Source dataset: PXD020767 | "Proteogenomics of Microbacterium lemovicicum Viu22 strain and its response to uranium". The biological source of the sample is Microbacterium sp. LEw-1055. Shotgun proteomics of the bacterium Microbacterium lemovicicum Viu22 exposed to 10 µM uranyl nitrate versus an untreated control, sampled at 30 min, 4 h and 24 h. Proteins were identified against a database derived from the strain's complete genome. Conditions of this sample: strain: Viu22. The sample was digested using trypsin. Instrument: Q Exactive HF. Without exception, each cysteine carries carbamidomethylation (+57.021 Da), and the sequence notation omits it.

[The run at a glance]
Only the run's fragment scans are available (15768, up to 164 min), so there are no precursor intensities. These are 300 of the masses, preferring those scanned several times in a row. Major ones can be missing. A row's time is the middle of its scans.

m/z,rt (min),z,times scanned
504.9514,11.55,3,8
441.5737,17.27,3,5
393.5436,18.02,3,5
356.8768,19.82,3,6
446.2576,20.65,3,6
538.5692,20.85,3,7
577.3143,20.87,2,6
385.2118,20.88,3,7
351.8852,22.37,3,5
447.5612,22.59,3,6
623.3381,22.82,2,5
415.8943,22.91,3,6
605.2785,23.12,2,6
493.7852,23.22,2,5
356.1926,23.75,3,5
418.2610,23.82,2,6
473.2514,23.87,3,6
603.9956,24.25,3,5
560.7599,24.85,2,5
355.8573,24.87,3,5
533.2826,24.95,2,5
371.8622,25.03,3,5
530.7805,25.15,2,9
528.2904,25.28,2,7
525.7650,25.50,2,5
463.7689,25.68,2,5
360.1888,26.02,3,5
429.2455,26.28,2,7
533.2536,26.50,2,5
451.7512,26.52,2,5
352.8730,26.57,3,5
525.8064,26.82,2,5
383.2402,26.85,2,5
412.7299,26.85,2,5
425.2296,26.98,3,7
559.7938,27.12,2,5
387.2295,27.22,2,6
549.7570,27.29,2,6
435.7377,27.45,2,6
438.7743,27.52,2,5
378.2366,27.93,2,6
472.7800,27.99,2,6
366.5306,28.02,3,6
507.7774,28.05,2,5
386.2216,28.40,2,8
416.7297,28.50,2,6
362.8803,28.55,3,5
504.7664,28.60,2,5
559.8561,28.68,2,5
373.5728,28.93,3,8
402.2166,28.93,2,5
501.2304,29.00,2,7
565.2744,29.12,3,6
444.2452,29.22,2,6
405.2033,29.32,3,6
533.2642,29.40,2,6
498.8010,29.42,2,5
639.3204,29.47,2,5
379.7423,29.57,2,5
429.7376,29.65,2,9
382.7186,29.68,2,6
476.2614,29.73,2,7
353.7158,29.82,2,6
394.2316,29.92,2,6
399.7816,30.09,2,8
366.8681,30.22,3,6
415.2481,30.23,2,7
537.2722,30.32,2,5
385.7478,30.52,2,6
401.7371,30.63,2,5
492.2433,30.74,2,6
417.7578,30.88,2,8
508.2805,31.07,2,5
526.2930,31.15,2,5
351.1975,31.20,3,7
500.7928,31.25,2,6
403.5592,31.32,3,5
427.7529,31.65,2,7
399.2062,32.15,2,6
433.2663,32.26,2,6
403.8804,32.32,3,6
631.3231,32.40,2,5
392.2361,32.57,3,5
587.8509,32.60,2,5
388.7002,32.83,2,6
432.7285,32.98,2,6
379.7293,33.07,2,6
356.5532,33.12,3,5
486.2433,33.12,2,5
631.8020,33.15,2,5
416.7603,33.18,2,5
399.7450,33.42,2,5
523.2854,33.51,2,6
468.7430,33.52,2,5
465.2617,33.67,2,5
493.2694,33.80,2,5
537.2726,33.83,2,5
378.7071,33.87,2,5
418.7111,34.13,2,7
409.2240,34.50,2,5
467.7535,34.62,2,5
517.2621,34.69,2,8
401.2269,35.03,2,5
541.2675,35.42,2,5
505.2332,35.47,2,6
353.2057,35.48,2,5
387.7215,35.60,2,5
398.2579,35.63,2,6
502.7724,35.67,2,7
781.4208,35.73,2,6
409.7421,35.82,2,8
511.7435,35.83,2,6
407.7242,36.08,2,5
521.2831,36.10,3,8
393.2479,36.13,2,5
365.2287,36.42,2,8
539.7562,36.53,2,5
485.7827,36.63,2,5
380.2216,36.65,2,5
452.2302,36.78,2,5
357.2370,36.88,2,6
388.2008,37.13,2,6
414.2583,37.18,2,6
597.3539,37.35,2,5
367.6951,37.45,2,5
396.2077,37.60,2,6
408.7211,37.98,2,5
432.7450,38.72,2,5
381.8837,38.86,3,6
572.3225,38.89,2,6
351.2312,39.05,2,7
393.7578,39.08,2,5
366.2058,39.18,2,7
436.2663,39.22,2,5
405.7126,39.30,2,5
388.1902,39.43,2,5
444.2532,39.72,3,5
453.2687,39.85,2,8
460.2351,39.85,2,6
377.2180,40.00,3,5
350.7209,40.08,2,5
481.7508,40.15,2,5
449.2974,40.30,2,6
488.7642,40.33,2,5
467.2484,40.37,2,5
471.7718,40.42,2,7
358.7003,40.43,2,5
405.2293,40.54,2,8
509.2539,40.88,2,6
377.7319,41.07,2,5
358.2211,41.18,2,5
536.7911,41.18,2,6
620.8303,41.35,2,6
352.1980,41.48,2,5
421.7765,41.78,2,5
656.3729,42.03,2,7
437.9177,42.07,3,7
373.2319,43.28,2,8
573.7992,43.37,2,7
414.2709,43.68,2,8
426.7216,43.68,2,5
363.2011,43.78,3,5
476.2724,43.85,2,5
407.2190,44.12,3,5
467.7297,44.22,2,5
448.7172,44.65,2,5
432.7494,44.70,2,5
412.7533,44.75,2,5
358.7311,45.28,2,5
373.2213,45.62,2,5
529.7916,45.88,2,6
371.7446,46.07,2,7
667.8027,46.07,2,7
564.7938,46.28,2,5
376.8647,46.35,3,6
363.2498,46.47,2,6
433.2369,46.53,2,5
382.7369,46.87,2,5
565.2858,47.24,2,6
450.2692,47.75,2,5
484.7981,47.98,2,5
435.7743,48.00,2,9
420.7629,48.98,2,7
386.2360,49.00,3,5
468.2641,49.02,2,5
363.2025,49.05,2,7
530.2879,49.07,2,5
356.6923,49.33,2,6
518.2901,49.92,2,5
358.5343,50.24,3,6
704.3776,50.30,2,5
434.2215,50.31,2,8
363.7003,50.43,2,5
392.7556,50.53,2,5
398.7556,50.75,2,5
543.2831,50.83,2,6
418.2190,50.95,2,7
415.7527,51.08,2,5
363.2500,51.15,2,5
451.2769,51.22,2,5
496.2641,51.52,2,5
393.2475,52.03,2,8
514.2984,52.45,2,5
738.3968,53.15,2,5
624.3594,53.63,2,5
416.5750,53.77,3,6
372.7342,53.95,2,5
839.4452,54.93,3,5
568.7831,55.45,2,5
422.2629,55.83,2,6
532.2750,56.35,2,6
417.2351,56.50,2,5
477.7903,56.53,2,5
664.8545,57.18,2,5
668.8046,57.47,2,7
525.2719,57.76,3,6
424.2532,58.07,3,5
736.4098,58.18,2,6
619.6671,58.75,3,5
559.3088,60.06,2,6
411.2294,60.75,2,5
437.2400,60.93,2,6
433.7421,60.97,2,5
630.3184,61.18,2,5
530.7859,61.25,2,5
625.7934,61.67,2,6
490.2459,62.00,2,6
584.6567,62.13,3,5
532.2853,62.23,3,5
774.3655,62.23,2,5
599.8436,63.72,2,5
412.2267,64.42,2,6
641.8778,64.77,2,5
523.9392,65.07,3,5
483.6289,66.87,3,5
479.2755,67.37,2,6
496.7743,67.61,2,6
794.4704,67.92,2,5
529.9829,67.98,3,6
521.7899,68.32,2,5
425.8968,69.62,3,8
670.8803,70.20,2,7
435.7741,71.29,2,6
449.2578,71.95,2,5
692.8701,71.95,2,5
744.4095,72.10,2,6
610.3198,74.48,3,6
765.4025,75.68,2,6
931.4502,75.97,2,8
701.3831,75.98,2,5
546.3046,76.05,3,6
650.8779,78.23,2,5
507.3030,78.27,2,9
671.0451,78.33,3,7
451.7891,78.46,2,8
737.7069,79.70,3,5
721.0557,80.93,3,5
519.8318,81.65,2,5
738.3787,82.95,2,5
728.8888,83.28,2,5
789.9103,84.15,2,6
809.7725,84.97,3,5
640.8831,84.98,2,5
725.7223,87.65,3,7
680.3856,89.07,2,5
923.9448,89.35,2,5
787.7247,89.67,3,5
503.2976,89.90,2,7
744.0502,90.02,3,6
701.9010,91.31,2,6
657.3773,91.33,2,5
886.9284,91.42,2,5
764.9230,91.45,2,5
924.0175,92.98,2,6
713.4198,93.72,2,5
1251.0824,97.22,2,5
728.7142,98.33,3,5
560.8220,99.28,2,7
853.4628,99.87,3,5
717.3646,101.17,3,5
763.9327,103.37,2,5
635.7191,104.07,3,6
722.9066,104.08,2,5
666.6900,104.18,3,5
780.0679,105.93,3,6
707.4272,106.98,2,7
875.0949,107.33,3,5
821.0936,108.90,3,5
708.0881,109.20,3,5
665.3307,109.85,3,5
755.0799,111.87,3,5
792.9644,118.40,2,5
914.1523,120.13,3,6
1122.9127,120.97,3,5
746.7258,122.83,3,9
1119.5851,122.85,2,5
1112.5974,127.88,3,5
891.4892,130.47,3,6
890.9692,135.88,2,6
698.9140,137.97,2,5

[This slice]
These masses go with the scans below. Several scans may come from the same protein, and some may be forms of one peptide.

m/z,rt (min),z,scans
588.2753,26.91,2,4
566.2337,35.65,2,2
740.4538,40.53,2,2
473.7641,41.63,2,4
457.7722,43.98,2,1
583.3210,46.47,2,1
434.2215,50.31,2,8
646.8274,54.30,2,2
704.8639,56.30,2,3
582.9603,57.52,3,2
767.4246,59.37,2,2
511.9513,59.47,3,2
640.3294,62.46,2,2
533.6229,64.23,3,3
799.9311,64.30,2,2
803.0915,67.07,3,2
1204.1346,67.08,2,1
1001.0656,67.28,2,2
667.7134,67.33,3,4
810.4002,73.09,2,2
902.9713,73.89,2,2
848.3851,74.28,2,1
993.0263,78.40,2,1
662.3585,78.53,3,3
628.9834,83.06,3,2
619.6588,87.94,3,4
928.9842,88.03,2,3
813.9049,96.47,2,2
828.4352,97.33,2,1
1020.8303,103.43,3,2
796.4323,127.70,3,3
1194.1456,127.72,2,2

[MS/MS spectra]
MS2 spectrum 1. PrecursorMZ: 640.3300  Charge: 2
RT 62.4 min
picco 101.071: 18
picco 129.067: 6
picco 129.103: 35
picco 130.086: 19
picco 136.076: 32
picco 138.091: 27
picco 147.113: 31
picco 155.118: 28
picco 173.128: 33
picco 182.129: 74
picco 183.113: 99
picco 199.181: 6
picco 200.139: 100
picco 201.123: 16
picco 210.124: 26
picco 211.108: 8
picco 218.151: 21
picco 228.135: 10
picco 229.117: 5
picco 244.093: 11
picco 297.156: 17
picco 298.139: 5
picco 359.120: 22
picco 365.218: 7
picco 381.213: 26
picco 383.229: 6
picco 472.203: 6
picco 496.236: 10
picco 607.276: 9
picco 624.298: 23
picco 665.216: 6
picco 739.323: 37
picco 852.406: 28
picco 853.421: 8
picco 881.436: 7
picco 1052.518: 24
Ion assignments: y1 at 147.113, y2 at 218.151, y3 at 381.213, y4 at 496.236, y5 at 624.298, y6 at 739.323, y7 at 852.406, y9 at 1052.518, b2 at 228.135, y1-H2O at 129.103, y1-NH3 at 130.086, y2-NH3 at 201.123, y5-NH3 at 607.276, b2-H2O at 210.124, b2-NH3 at 211.108, b3-H2O at 297.156, b3-NH3 at 298.139, b8-H2O at 881.436, a1 at 101.071, a2 at 200.139, int LD at 229.117, int DQ at 244.093, int DQD at 359.120, int LDQD at 472.203, imm(Y) at 136.076
Sequence: QVSLLDQDYAK
How sure: 99%

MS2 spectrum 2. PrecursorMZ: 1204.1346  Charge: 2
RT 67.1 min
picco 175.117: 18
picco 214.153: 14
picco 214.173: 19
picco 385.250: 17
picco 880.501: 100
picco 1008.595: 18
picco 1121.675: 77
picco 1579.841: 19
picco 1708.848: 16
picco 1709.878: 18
Ion assignments: y1 at 175.117, y3 at 385.250, y8 at 880.501, y9 at 1008.595, y10 at 1121.675, y16 at 1579.841
Sequence: LSQGDVVESGAGADIKPGNNLPLR
How sure: 90%

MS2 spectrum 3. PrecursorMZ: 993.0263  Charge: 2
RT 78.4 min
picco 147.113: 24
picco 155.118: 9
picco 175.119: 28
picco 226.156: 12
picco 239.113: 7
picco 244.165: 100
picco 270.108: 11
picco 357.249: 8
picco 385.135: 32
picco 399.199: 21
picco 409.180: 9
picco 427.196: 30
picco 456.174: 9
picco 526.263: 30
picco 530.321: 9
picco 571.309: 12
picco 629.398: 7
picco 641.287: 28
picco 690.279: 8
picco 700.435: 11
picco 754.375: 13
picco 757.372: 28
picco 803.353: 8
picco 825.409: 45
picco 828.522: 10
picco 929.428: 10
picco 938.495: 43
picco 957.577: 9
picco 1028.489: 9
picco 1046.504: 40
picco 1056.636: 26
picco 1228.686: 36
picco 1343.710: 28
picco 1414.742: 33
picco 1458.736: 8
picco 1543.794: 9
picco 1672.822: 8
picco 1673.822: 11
Ion assignments: y1 at 175.119, y4 at 530.321, y5 at 629.398, y6 at 700.435, y7 at 828.522, y8 at 957.577, y9 at 1056.636, y11 at 1228.686, y12 at 1343.710, y13 at 1414.742, y14 at 1543.794, y15 at 1672.822, b5 at 571.309, b7 at 757.372, b9 at 929.428, b10 at 1028.489, y15 iso1 at 1673.822
Sequence: KALEEADGDVEKAVEILR
How sure: 90%
Further peaks fit a co-eluting peptide: TSTHVDLALPGDDAYALPK [z=2] - y1 at 147.113, y2 at 244.165, y3 at 357.249, b4 at 427.196, b5 at 526.263, b6 at 641.287, b7 at 754.375, b8 at 825.409, b9 at 938.495, y14 at 1458.736

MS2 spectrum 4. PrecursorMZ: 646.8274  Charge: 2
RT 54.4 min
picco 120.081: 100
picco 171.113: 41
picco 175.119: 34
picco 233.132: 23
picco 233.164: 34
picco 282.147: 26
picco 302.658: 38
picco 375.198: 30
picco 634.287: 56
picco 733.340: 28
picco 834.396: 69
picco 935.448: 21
Ion assignments: y1 at 175.119, y3 at 375.198, y6 at 634.287, y7 at 733.340, y8 at 834.396, y9 at 935.448, a2 at 233.164, imm(F) at 120.081
Sequence: LFPTTVSGDAER
How sure: 99%

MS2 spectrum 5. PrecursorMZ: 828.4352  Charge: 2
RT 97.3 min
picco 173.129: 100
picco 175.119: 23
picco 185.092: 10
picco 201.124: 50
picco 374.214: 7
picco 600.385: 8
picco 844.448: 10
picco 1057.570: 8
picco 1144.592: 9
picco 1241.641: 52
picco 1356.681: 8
Ion assignments: y1 at 175.119, y3 at 374.214, y5 at 600.385, y7 at 844.448, y10 at 1057.570, y11 at 1144.592, y12 at 1241.641, y13 at 1356.681, b2 at 201.124, a2 at 173.129, int PS at 185.092
Sequence: SLVDPSGGVEDLLAQR
How sure: 99%

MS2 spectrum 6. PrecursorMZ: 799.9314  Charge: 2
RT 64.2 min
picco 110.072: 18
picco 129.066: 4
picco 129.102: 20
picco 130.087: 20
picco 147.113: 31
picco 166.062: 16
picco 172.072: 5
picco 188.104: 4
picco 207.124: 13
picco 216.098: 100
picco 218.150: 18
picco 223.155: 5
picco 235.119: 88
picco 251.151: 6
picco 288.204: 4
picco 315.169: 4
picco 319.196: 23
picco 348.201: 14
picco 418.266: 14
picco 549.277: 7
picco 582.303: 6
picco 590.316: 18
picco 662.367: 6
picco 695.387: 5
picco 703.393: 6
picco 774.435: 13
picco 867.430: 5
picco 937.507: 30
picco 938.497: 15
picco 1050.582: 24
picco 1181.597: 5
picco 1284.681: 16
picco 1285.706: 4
Ion assignments: y1 at 147.113, y2 at 218.150, y3 at 319.196, y4 at 418.266, y6 at 590.316, y7 at 703.393, y8 at 774.435, y9 at 937.507, y10 at 1050.582, y12 at 1284.681, b2 at 216.098, b3 at 315.169, b5 at 549.277, b6 at 662.367, b11 at 1181.597, y1-H2O at 129.102, y1-NH3 at 130.087, a2 at 188.104, int PH-CO at 207.124, int HI-CO at 223.155, int PH at 235.119, int HI at 251.151, int PHI at 348.201, int PHIYA at 582.303, int PHIYAI at 695.387, imm(H) at 110.072
Sequence: TNVPHIYAIGDVTAK
How sure: 99%

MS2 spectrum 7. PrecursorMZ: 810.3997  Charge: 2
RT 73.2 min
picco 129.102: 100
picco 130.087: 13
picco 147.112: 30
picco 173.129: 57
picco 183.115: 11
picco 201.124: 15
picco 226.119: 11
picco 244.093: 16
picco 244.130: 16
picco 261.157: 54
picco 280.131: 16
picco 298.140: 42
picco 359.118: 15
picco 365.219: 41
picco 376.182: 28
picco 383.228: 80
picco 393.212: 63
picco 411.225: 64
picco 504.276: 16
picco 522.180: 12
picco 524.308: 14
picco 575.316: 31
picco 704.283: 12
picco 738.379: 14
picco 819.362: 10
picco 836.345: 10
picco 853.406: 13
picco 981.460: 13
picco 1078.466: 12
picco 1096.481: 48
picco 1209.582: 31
Ion assignments: y1 at 147.112, y2 at 261.157, y3 at 376.182, y4 at 504.276, y5 at 575.316, y6 at 738.379, y7 at 853.406, y8 at 981.460, y9 at 1096.481, y10 at 1209.582, b3 at 298.140, b4 at 411.225, b5 at 524.308, y1-H2O at 129.102, y1-NH3 at 130.087, y2-NH3 at 244.130, y9-H2O at 1078.466, b3-H2O at 280.131, b4-H2O at 393.212, a2 at 183.115, a4 at 383.228, int SL-CO at 173.129, int SL at 201.124, int DQ at 244.093, int DQD at 359.118, int DQDY at 522.180
Sequence: [Gln->pyro-Glu]-QVSLLDQDYAKDNK
How sure: 99%

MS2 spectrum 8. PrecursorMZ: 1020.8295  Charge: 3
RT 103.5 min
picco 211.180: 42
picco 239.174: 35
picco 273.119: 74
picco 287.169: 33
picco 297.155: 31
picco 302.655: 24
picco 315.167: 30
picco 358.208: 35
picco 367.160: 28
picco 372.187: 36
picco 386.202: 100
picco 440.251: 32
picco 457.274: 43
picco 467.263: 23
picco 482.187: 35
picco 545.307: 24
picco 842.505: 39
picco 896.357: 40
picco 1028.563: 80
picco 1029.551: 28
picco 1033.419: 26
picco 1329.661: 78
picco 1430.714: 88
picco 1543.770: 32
Ion assignments: y4 at 545.307, y7 at 842.505, y9 at 1028.563, y12 at 1329.661, y13 at 1430.714, y14 at 1543.770, b4 at 315.167, b5 at 372.187, b4-H2O at 297.155, b6-H2O at 467.263, a4 at 287.169, int PGPD at 367.160, int PGPDD at 482.187
Sequence: AVSGGLPGPDDEIGDHLTGEDADALIEQIR
How sure: 90%

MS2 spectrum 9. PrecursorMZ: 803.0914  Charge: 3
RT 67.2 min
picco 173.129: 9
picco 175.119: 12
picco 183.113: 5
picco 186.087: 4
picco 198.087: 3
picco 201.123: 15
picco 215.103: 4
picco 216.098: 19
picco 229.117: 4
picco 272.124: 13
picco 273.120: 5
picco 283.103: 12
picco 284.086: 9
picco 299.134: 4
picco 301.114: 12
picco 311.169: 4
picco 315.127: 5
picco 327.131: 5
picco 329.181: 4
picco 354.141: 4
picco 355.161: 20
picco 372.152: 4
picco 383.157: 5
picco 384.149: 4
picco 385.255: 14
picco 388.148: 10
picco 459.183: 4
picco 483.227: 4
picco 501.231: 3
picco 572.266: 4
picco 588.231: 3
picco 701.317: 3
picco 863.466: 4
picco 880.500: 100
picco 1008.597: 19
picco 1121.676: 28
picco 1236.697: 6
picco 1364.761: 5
Same neutral mass as scan 2, in a different charge state and at about the same time. Shared peaks include that scan's y1, y3, y8, y9 and y10.
Ion assignments: y1 at 175.119, y3 at 385.255, y8 at 880.500, y9 at 1008.597, y10 at 1121.676, y11 at 1236.697, y13 at 1364.761, b2 at 201.123, b3 at 329.181, b5 at 501.231, y8-NH3 at 863.466, b2-H2O at 183.113, b3-H2O at 311.169, a2 at 173.129, int QG at 186.087, int SQ-H2O at 198.087, int DV at 215.103, int SQ at 216.098, int VE at 229.117, int GDV at 272.124, int SQG at 273.120, int QGD at 301.114, int AGAD at 315.127, int SQGD at 388.148
Sequence: LSQGDVVESGAGADIKPGNNLPLR
How sure: 90%

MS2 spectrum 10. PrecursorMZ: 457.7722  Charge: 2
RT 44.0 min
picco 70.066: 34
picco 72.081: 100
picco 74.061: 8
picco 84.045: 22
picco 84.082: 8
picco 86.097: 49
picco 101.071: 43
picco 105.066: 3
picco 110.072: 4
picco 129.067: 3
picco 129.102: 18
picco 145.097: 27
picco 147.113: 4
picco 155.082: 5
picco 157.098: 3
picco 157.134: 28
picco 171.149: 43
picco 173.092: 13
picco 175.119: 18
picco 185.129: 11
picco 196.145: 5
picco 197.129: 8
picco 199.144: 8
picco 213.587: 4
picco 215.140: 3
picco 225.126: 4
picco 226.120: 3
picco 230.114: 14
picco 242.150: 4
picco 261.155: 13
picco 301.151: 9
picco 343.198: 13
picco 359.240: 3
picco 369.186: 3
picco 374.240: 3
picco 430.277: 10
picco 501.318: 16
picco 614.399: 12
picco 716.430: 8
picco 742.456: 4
Ion assignments: y1 at 175.119, y3 at 359.240, y4 at 430.277, y5 at 501.318, y6 at 614.399, y7 at 742.456, b2 at 173.092, b3 at 301.151, b2-H2O at 155.082, a1 at 74.061, a2 at 145.097, imm(Q-NH3) at 84.045, imm(L/I) at 86.097, imm(Q) at 101.071
Sequence: TAQLAAALR
How sure: 90%

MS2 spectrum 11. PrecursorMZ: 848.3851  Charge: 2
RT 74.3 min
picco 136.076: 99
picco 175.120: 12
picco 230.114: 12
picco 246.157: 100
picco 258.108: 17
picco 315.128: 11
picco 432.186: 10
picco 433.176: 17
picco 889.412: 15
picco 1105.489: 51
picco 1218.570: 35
Ion assignments: y1 at 175.120, y2 at 246.157, y7 at 889.412, y9 at 1105.489, y10 at 1218.570, b2 at 258.108, b3 at 315.128, a2 at 230.114, imm(Y) at 136.076
Sequence: QEGYISEWNVEDAR
How sure: 99%

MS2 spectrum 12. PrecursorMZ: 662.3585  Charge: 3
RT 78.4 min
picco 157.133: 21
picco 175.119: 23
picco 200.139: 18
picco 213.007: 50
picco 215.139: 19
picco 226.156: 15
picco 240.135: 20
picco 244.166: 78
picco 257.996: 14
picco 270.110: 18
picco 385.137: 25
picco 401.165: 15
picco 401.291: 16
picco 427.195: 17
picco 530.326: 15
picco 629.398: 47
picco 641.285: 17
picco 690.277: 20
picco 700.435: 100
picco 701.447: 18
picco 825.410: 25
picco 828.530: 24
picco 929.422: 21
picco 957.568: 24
The same neutral mass as scan 3, in a different charge state and at about the same time. The peaks in common include scan 3's b9, y1, y4, y5, y6, y7 and y8.
Ion assignments: y1 at 175.119, y3 at 401.291, y4 at 530.326, y5 at 629.398, y6 at 700.435, y7 at 828.530, y8 at 957.568, b2 at 200.139, b9 at 929.422, int GDVE at 401.165
Sequence: KALEEADGDVEKAVEILR
How sure: 99%

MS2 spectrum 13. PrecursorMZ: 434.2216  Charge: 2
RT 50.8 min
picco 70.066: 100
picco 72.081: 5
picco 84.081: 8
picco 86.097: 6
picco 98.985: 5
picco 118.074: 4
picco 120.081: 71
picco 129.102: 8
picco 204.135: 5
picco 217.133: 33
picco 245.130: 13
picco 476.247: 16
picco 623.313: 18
Ion assignments: y2 at 204.135, y5 at 476.247, y6 at 623.313, b2 at 245.130, y1-H2O at 129.102, a2 at 217.133, imm(P) at 70.066, imm(K-NH3) at 84.081, imm(F) at 120.081
Sequence: FPFSANGK
How sure: 90%

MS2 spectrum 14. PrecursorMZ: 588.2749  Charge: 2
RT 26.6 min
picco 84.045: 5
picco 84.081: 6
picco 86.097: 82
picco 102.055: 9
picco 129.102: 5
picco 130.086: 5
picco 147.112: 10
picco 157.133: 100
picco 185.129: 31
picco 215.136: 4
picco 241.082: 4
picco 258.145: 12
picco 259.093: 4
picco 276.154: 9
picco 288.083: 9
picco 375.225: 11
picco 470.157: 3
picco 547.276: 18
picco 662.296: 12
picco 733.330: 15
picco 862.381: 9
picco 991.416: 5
Ion assignments: y1 at 147.112, y2 at 276.154, y3 at 375.225, y5 at 547.276, y6 at 662.296, y7 at 733.330, y8 at 862.381, y9 at 991.416, b2 at 185.129, y1-H2O at 129.102, y1-NH3 at 130.086, y2-H2O at 258.145, a2 at 157.133, int EE-H2O at 241.082, int EE at 259.093, int DGD at 288.083, imm(E-H2O) at 84.045, imm(K-NH3) at 84.081, imm(L/I) at 86.097, imm(E) at 102.055
Sequence: ALEEADGDVEK
How sure: 99%

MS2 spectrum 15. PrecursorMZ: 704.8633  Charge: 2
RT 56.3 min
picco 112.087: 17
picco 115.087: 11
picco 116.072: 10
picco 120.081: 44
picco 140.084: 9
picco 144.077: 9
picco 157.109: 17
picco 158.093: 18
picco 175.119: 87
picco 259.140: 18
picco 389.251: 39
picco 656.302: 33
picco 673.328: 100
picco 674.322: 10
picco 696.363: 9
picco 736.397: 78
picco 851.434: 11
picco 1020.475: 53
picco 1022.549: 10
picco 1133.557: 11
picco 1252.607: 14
Ion assignments: y1 at 175.119, y3 at 389.251, y6 at 736.397, y7 at 851.434, y12 at 1252.607, b7 at 673.328, b10 at 1020.475, b11 at 1133.557, y1-H2O at 157.109, y1-NH3 at 158.093, y2-NH3 at 259.140, b7-NH3 at 656.302, imm(R-NH3) at 112.087, imm(F) at 120.081
Sequence: RGSSVADFAEITR
How sure: 99%

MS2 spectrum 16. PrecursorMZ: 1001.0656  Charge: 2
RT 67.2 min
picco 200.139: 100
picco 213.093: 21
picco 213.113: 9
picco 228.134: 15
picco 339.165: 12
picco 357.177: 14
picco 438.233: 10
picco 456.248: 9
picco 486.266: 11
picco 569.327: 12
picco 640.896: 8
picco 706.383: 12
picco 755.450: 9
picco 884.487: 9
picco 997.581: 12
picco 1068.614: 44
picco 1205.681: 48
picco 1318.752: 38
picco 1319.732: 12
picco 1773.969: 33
Ion assignments: y6 at 486.266, y8 at 755.450, y9 at 884.487, y10 at 997.581, y11 at 1068.614, y12 at 1205.681, y13 at 1318.752, y18 at 1773.969, b2 at 228.134, a2 at 200.139, int PTGT at 357.177, int PTGTVI at 569.327
Sequence: NIPTGTVIHAIELRPGGGAK
How sure: 90%

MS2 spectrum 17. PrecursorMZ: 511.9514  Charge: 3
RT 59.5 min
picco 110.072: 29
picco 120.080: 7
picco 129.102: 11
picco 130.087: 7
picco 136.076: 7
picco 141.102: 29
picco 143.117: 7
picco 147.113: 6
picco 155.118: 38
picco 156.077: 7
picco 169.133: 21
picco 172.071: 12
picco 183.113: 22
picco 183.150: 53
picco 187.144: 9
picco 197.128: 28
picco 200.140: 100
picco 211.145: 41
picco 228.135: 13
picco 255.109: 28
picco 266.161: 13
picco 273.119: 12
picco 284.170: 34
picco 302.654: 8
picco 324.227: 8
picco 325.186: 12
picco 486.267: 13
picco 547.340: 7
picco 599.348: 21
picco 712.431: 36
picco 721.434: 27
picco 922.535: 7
Ion assignments: y1 at 147.113, y2 at 284.170, y6 at 721.434, b2 at 228.135, y1-H2O at 129.102, y1-NH3 at 130.087, y2-H2O at 266.161, a2 at 200.140, int GNT-H2O at 255.109, int GNT at 273.119, int PLN at 325.186, imm(H) at 110.072
Sequence: NIGNTIAEPLNIHK
How sure: 90%

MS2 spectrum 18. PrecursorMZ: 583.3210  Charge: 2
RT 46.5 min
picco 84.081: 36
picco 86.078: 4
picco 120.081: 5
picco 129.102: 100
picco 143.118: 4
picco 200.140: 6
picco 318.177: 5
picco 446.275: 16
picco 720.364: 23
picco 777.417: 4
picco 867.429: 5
Ion assignments: y3 at 318.177, y7 at 720.364, y8 at 867.429, b4 at 446.275, b7 at 777.417, y1-H2O at 129.102, a2 at 143.118, imm(K-NH3) at 84.081, imm(F) at 120.081
Sequence: VAKFPFSANGK
How sure: 90%

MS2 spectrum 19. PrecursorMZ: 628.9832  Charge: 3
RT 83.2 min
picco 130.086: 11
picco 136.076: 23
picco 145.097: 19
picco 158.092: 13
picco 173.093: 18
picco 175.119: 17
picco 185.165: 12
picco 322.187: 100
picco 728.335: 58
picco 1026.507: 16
Ion assignments: y1 at 175.119, y2 at 322.187, y6 at 728.335, b2 at 173.093, y1-NH3 at 158.092, b10-H2O at 1026.507, a2 at 145.097, imm(Y) at 136.076
Sequence: TALKDIDADTLGAYDFR
How sure: 90%

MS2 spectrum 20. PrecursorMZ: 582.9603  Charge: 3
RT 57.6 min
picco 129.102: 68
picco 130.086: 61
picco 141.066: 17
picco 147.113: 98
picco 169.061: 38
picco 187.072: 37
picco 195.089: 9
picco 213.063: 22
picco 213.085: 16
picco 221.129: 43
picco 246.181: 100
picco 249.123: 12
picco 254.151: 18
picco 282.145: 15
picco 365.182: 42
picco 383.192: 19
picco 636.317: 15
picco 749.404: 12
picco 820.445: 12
Ion assignments: y1 at 147.113, y2 at 246.181, y6 at 636.317, y7 at 749.404, y8 at 820.445, b2 at 187.072, y1-H2O at 129.102, y1-NH3 at 130.086, b2-H2O at 169.061, b3-H2O at 282.145, b4-H2O at 383.192, int GH at 195.089, int TF-CO at 221.129, int TF at 249.123
Sequence: EGLTFANGHALTSSDVK
How sure: 90%

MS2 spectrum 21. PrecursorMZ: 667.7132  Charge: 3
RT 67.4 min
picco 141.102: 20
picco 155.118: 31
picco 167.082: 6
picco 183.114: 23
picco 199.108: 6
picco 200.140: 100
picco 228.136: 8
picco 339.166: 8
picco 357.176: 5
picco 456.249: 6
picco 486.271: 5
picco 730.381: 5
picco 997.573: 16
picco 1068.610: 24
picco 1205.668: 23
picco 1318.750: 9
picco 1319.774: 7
The same neutral mass as scan 16, at another charge and at about the same time. Recurring here: scan 16's b2, y10, y11, y12 and y13.
Ion assignments: y10 at 997.573, y11 at 1068.610, y12 at 1205.668, y13 at 1318.750, b2 at 228.136, a2 at 200.140, int PT at 199.108, int PTGT at 357.176
Sequence: NIPTGTVIHAIELRPGGGAK
How sure: 90%

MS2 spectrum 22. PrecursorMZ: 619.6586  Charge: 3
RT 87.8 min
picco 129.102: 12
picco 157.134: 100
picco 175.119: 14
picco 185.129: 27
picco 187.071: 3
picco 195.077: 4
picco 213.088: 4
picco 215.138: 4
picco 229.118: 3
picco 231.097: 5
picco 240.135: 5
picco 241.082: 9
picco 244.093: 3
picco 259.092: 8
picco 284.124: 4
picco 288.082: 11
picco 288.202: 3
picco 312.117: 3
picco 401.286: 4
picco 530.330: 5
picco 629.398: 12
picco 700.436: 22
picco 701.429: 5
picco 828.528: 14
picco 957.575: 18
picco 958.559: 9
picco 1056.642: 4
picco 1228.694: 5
Relative to scan 3, this peptide measures about 128.08 Da lighter. The peaks in common include scan 3's y1, y4, y5, y6, y7, y8, y9 and y11.
Ion assignments: y1 at 175.119, y2 at 288.202, y3 at 401.286, y4 at 530.330, y5 at 629.398, y6 at 700.436, y7 at 828.528, y8 at 957.575, y9 at 1056.642, y11 at 1228.694, b2 at 185.129, a2 at 157.134, int AD at 187.071, int VE at 229.118, int EE-CO at 231.097, int EE-H2O at 241.082, int ADG at 244.093, int EE at 259.092, int DGD at 288.082
Sequence: ALEEADGDVEKAVEILR
How sure: 99%

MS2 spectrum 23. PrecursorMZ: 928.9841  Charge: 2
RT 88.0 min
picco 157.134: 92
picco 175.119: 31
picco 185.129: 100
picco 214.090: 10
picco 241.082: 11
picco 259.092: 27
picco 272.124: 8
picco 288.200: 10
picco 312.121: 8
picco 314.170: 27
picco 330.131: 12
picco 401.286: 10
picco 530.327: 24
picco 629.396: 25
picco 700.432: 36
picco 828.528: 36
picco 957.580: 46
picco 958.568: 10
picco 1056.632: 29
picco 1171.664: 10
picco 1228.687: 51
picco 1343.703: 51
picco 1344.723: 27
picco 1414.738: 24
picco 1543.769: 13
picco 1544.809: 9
Same neutral mass as scan 22, at another charge and at about the same time. The peaks in common include that scan's y3, y4, y5, y6, y7, y8, y9 and y11.
Ion assignments: y1 at 175.119, y2 at 288.200, y3 at 401.286, y4 at 530.327, y5 at 629.396, y6 at 700.432, y7 at 828.528, y8 at 957.580, y9 at 1056.632, y10 at 1171.664, y11 at 1228.687, y12 at 1343.703, y13 at 1414.738, b2 at 185.129, b3 at 314.170, a2 at 157.134, int EE-H2O at 241.082, int EE at 259.092, int GDV at 272.124, int EEA at 330.131
Sequence: ALEEADGDVEKAVEILR
How sure: 99%

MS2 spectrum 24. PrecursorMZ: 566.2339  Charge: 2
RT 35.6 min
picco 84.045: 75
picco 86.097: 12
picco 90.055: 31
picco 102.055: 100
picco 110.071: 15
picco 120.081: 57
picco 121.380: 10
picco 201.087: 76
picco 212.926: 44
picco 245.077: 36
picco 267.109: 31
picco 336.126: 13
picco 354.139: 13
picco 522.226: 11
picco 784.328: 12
Ion assignments: y1 at 90.055, b2 at 267.109, b3 at 354.139, b5 at 522.226, b7 at 784.328, y2-H2O at 201.087, b3-H2O at 336.126, a1 at 102.055, int DE at 245.077, imm(E-H2O) at 84.045, imm(H) at 110.071, imm(F) at 120.081
Sequence: EHSPAFDEEA
How sure: 99%

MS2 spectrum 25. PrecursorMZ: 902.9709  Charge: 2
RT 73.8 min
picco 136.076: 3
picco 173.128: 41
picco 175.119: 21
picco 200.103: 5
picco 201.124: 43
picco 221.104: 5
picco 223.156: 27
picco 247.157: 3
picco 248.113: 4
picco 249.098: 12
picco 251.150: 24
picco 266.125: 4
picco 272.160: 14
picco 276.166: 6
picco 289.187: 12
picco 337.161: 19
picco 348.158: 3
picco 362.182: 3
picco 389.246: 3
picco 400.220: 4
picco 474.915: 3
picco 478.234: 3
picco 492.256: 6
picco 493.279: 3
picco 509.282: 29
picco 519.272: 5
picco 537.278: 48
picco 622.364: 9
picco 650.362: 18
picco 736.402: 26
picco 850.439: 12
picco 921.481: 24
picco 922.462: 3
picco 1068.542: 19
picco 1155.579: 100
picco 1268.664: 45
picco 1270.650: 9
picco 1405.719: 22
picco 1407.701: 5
Ion assignments: y1 at 175.119, y2 at 276.166, y3 at 389.246, y6 at 736.402, y7 at 850.439, y8 at 921.481, y9 at 1068.542, y10 at 1155.579, y11 at 1268.664, y12 at 1405.719, b2 at 201.124, b3 at 272.160, b4 at 400.220, b5 at 537.278, b6 at 650.362, b5-H2O at 519.272, a2 at 173.128, a5 at 509.282, a6 at 622.364, int AQ at 200.103, int HI-CO at 223.156, int HI at 251.150, int QH at 266.125, int AQH at 337.161, imm(Y) at 136.076
Sequence: SIAQHISFANPSYLTR
How sure: 50%
Competing matches: SLAQHISFANPSYLTR, probability 50%
I/L variants: identical fragment masses.

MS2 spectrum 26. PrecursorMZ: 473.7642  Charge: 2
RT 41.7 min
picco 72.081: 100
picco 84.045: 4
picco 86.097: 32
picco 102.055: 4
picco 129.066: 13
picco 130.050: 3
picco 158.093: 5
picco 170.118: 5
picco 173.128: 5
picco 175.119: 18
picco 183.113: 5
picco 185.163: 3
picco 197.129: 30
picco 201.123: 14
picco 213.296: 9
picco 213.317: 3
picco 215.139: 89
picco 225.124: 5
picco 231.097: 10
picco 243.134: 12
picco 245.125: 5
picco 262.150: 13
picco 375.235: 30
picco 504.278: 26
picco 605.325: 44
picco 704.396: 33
Ion assignments: y1 at 175.119, y2 at 262.150, y3 at 375.235, y4 at 504.278, y5 at 605.325, y6 at 704.396, b2 at 243.134, y1-NH3 at 158.093, y2-NH3 at 245.125, b2-H2O at 225.124, a1 at 102.055, a2 at 215.139, int VT-CO at 173.128, int VT-H2O at 183.113, int VT at 201.123, int TE at 231.097, imm(V) at 72.081, imm(E-H2O) at 84.045, imm(L/I) at 86.097
Sequence: EIVTEISR
How sure: 99%

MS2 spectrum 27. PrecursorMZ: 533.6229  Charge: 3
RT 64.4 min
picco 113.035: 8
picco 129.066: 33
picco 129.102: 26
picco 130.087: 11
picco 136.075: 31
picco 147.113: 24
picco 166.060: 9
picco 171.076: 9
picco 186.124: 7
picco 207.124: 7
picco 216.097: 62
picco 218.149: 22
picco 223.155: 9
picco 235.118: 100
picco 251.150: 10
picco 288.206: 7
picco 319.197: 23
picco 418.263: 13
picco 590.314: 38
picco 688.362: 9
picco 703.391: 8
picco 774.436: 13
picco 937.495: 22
Same neutral mass as scan 6, in a different charge state and at about the same time. Shared peaks include that scan's y1, y2, y3, y4, y6, y7, y8 and y9.
Ion assignments: y1 at 147.113, y2 at 218.149, y3 at 319.197, y4 at 418.263, y6 at 590.314, y7 at 703.391, y8 at 774.436, y9 at 937.495, b2 at 216.097, y1-H2O at 129.102, y1-NH3 at 130.087, int PH-CO at 207.124, int HI-CO at 223.155, int PH at 235.118, int HI at 251.150, imm(Y) at 136.075
Sequence: TNVPHIYAIGDVTAK
How sure: 99%

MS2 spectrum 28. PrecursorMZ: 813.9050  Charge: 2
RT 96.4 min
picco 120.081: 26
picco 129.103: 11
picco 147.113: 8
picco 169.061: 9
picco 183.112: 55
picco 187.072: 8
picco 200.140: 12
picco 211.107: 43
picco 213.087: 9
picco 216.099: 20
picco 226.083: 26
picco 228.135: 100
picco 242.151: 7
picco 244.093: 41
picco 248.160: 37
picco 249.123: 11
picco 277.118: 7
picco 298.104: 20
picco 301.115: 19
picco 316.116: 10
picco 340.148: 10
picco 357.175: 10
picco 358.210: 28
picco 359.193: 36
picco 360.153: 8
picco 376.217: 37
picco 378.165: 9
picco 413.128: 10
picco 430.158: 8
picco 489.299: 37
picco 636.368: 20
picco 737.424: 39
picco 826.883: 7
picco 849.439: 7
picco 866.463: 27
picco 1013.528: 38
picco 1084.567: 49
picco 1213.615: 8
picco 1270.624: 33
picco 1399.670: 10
Ion assignments: y1 at 147.113, y2 at 248.160, y3 at 376.217, y4 at 489.299, y5 at 636.368, y6 at 737.424, y7 at 866.463, y8 at 1013.528, y9 at 1084.567, y10 at 1213.615, y11 at 1270.624, y12 at 1399.670, b2 at 228.135, b3 at 357.175, y1-H2O at 129.103, y3-H2O at 358.210, y3-NH3 at 359.193, y7-NH3 at 849.439, b2-NH3 at 211.107, b3-NH3 at 340.148, a2 at 200.140, int EG-H2O at 169.061, int EG at 187.072, int NE-CO at 216.099, int NE-H2O at 226.083, int LQ at 242.151, int NE at 244.093, int TF at 249.123, int FE at 277.118, int EGE-H2O at 298.104, int NEG at 301.115, int EGE at 316.116, int FET-H2O at 360.153, int FET at 378.165, int NEGE at 430.158, imm(F) at 120.081
Sequence: LNEGEAFETFLQTK
How sure: 99%

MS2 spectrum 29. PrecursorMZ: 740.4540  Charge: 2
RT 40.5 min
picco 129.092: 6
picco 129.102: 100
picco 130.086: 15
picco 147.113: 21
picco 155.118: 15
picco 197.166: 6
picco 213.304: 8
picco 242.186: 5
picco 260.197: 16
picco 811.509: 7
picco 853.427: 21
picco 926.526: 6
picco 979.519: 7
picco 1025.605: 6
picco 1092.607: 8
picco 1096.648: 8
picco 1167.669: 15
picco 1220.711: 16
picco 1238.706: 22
Ion assignments: y1 at 147.113, y2 at 260.197, y7 at 811.509, y8 at 926.526, y9 at 1025.605, y10 at 1096.648, y11 at 1167.669, y12 at 1238.706, b2 at 242.186, b12 at 1220.711, y1-H2O at 129.102, y1-NH3 at 130.086
Sequence: KLAAAVDRPNALIK
How sure: 99%

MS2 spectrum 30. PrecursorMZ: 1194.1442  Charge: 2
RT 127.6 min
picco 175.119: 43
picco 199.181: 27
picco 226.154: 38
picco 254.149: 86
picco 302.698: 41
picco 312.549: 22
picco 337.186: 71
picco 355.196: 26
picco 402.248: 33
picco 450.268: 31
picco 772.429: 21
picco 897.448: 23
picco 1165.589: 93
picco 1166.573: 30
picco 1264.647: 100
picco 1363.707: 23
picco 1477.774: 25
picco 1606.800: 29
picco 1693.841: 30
Ion assignments: y1 at 175.119, y3 at 402.248, y6 at 772.429, y9 at 1165.589, y10 at 1264.647, y11 at 1363.707, y12 at 1477.774, y13 at 1606.800, y14 at 1693.841, a2 at 199.181, int PGV at 254.149, int PGVT at 355.196
Sequence: LLPGVTLSENVVTYEEQILNR
How sure: 90%

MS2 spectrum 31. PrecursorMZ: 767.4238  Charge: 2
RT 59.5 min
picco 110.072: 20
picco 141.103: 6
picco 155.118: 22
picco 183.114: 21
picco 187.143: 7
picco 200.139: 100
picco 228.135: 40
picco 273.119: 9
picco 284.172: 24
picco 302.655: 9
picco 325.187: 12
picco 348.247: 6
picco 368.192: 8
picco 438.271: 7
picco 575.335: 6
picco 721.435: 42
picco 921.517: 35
The same neutral mass as scan 17, in a different charge state and at about the same time. The peaks in common include scan 17's b2, y2 and y6.
Ion assignments: y2 at 284.172, y6 at 721.435, y8 at 921.517, b2 at 228.135, a2 at 200.139, int GNT at 273.119, int PLN at 325.187, int PLNI at 438.271, imm(H) at 110.072
Sequence: NIGNTIAEPLNIHK
How sure: 90%

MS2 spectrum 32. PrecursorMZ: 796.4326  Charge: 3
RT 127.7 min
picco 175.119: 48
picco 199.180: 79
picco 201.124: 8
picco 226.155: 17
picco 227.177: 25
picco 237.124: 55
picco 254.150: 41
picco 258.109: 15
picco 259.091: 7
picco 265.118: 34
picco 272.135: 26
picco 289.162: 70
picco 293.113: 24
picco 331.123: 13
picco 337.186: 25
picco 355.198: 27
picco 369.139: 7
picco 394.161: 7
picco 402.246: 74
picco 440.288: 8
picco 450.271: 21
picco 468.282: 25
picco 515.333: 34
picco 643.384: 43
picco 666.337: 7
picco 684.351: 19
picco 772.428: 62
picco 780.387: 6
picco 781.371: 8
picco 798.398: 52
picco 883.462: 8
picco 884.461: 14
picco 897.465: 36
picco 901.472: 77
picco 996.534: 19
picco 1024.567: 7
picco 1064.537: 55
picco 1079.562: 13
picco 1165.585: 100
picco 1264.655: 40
The same neutral mass as scan 30, in a different charge state and at about the same time. Recurring here: that scan's y1, y3, y6, y9 and y10.
Ion assignments: y1 at 175.119, y2 at 289.162, y3 at 402.246, y4 at 515.333, y5 at 643.384, y6 at 772.428, y7 at 901.472, y8 at 1064.537, y9 at 1165.585, y10 at 1264.655, b2 at 227.177, b10 at 1024.567, y2-NH3 at 272.135, y7-H2O at 883.462, a2 at 199.180, int VT at 201.124, int TY-CO at 237.124, int PGV at 254.150, int EQ at 258.109, int EE at 259.091, int TY at 265.118, int YE at 293.113, int SEN at 331.123, int PGVT at 355.198, int TYE at 394.161, int PGVTL at 468.282
Sequence: LLPGVTLSENVVTYEEQILNR
How sure: 99%

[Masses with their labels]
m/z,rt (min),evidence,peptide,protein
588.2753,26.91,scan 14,ALEEADGDVEK,tsf
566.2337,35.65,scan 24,EHSPAFDEEA,-
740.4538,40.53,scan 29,KLAAAVDRPNALIK,-
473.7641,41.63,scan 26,EIVTEISR,tsf
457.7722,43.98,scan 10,TAQLAAALR,-
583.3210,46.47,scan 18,VAKFPFSANGK,Dihydrolipoyl dehydrogenase (A0A147F9Q8)
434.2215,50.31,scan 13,FPFSANGK,Dihydrolipoyl dehydrogenase (A0A147F9Q8)
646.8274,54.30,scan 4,LFPTTVSGDAER,-
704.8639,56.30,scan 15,RGSSVADFAEITR,rplB
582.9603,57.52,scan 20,EGLTFANGHALTSSDVK,-
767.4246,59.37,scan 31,NIGNTIAEPLNIHK,-
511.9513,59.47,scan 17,NIGNTIAEPLNIHK,-
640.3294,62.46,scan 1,QVSLLDQDYAK,tsf
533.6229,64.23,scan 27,TNVPHIYAIGDVTAK,a variant or close relative of Dihydrolipoyl dehydrogenase (A0A147F9Q8)
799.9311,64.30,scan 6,TNVPHIYAIGDVTAK,a variant or close relative of Dihydrolipoyl dehydrogenase (A0A147F9Q8)
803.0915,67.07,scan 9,LSQGDVVESGAGADIKPGNNLPLR,rplB
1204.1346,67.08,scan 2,LSQGDVVESGAGADIKPGNNLPLR,rplB
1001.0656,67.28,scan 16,NIPTGTVIHAIELRPGGGAK,rplB
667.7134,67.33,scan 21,NIPTGTVIHAIELRPGGGAK,rplB
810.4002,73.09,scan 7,[Gln->pyro-Glu]-QVSLLDQDYAKDNK,tsf
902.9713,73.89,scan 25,SIAQHISFANPSYLTR (I or L uncertain),tsf
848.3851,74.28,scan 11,QEGYISEWNVEDAR,-
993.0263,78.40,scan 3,KALEEADGDVEKAVEILR,tsf
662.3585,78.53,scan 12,KALEEADGDVEKAVEILR,tsf
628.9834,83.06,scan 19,TALKDIDADTLGAYDFR,-
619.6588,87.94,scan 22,ALEEADGDVEKAVEILR,tsf
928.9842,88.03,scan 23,ALEEADGDVEKAVEILR,tsf
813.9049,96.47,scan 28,LNEGEAFETFLQTK,-
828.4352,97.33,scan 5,SLVDPSGGVEDLLAQR,-
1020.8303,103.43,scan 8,AVSGGLPGPDDEIGDHLTGEDADALIEQIR,-
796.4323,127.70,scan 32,LLPGVTLSENVVTYEEQILNR,Dihydrolipoyl dehydrogenase (A0A147F9Q8)
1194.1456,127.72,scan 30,LLPGVTLSENVVTYEEQILNR,Dihydrolipoyl dehydrogenase (A0A147F9Q8)

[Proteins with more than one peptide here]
- Scans 1, 3, 7, 12, 14, 22, 23, 25 and 26: 7 peptides of Elongation factor Ts (tsf, A0A4Y3QPW3, Microbacterium testaceum). These scans cover residues 25-42, 180-195, 208-215 and 238-251 of its 275 residues.
- Scans 2, 9, 15, 16 and 21: 3 peptides of Large ribosomal subunit protein uL2 (rplB, A0A147F533, Microbacterium testaceum). These scans cover residues 14-26 and 111-154 of its 279 residues.
- Scans 6, 13, 18, 27, 30 and 32: 4 peptides of Dihydrolipoyl dehydrogenase (RSA3_05785, A0A147F9Q8, Microbacterium testaceum) or of its close relatives.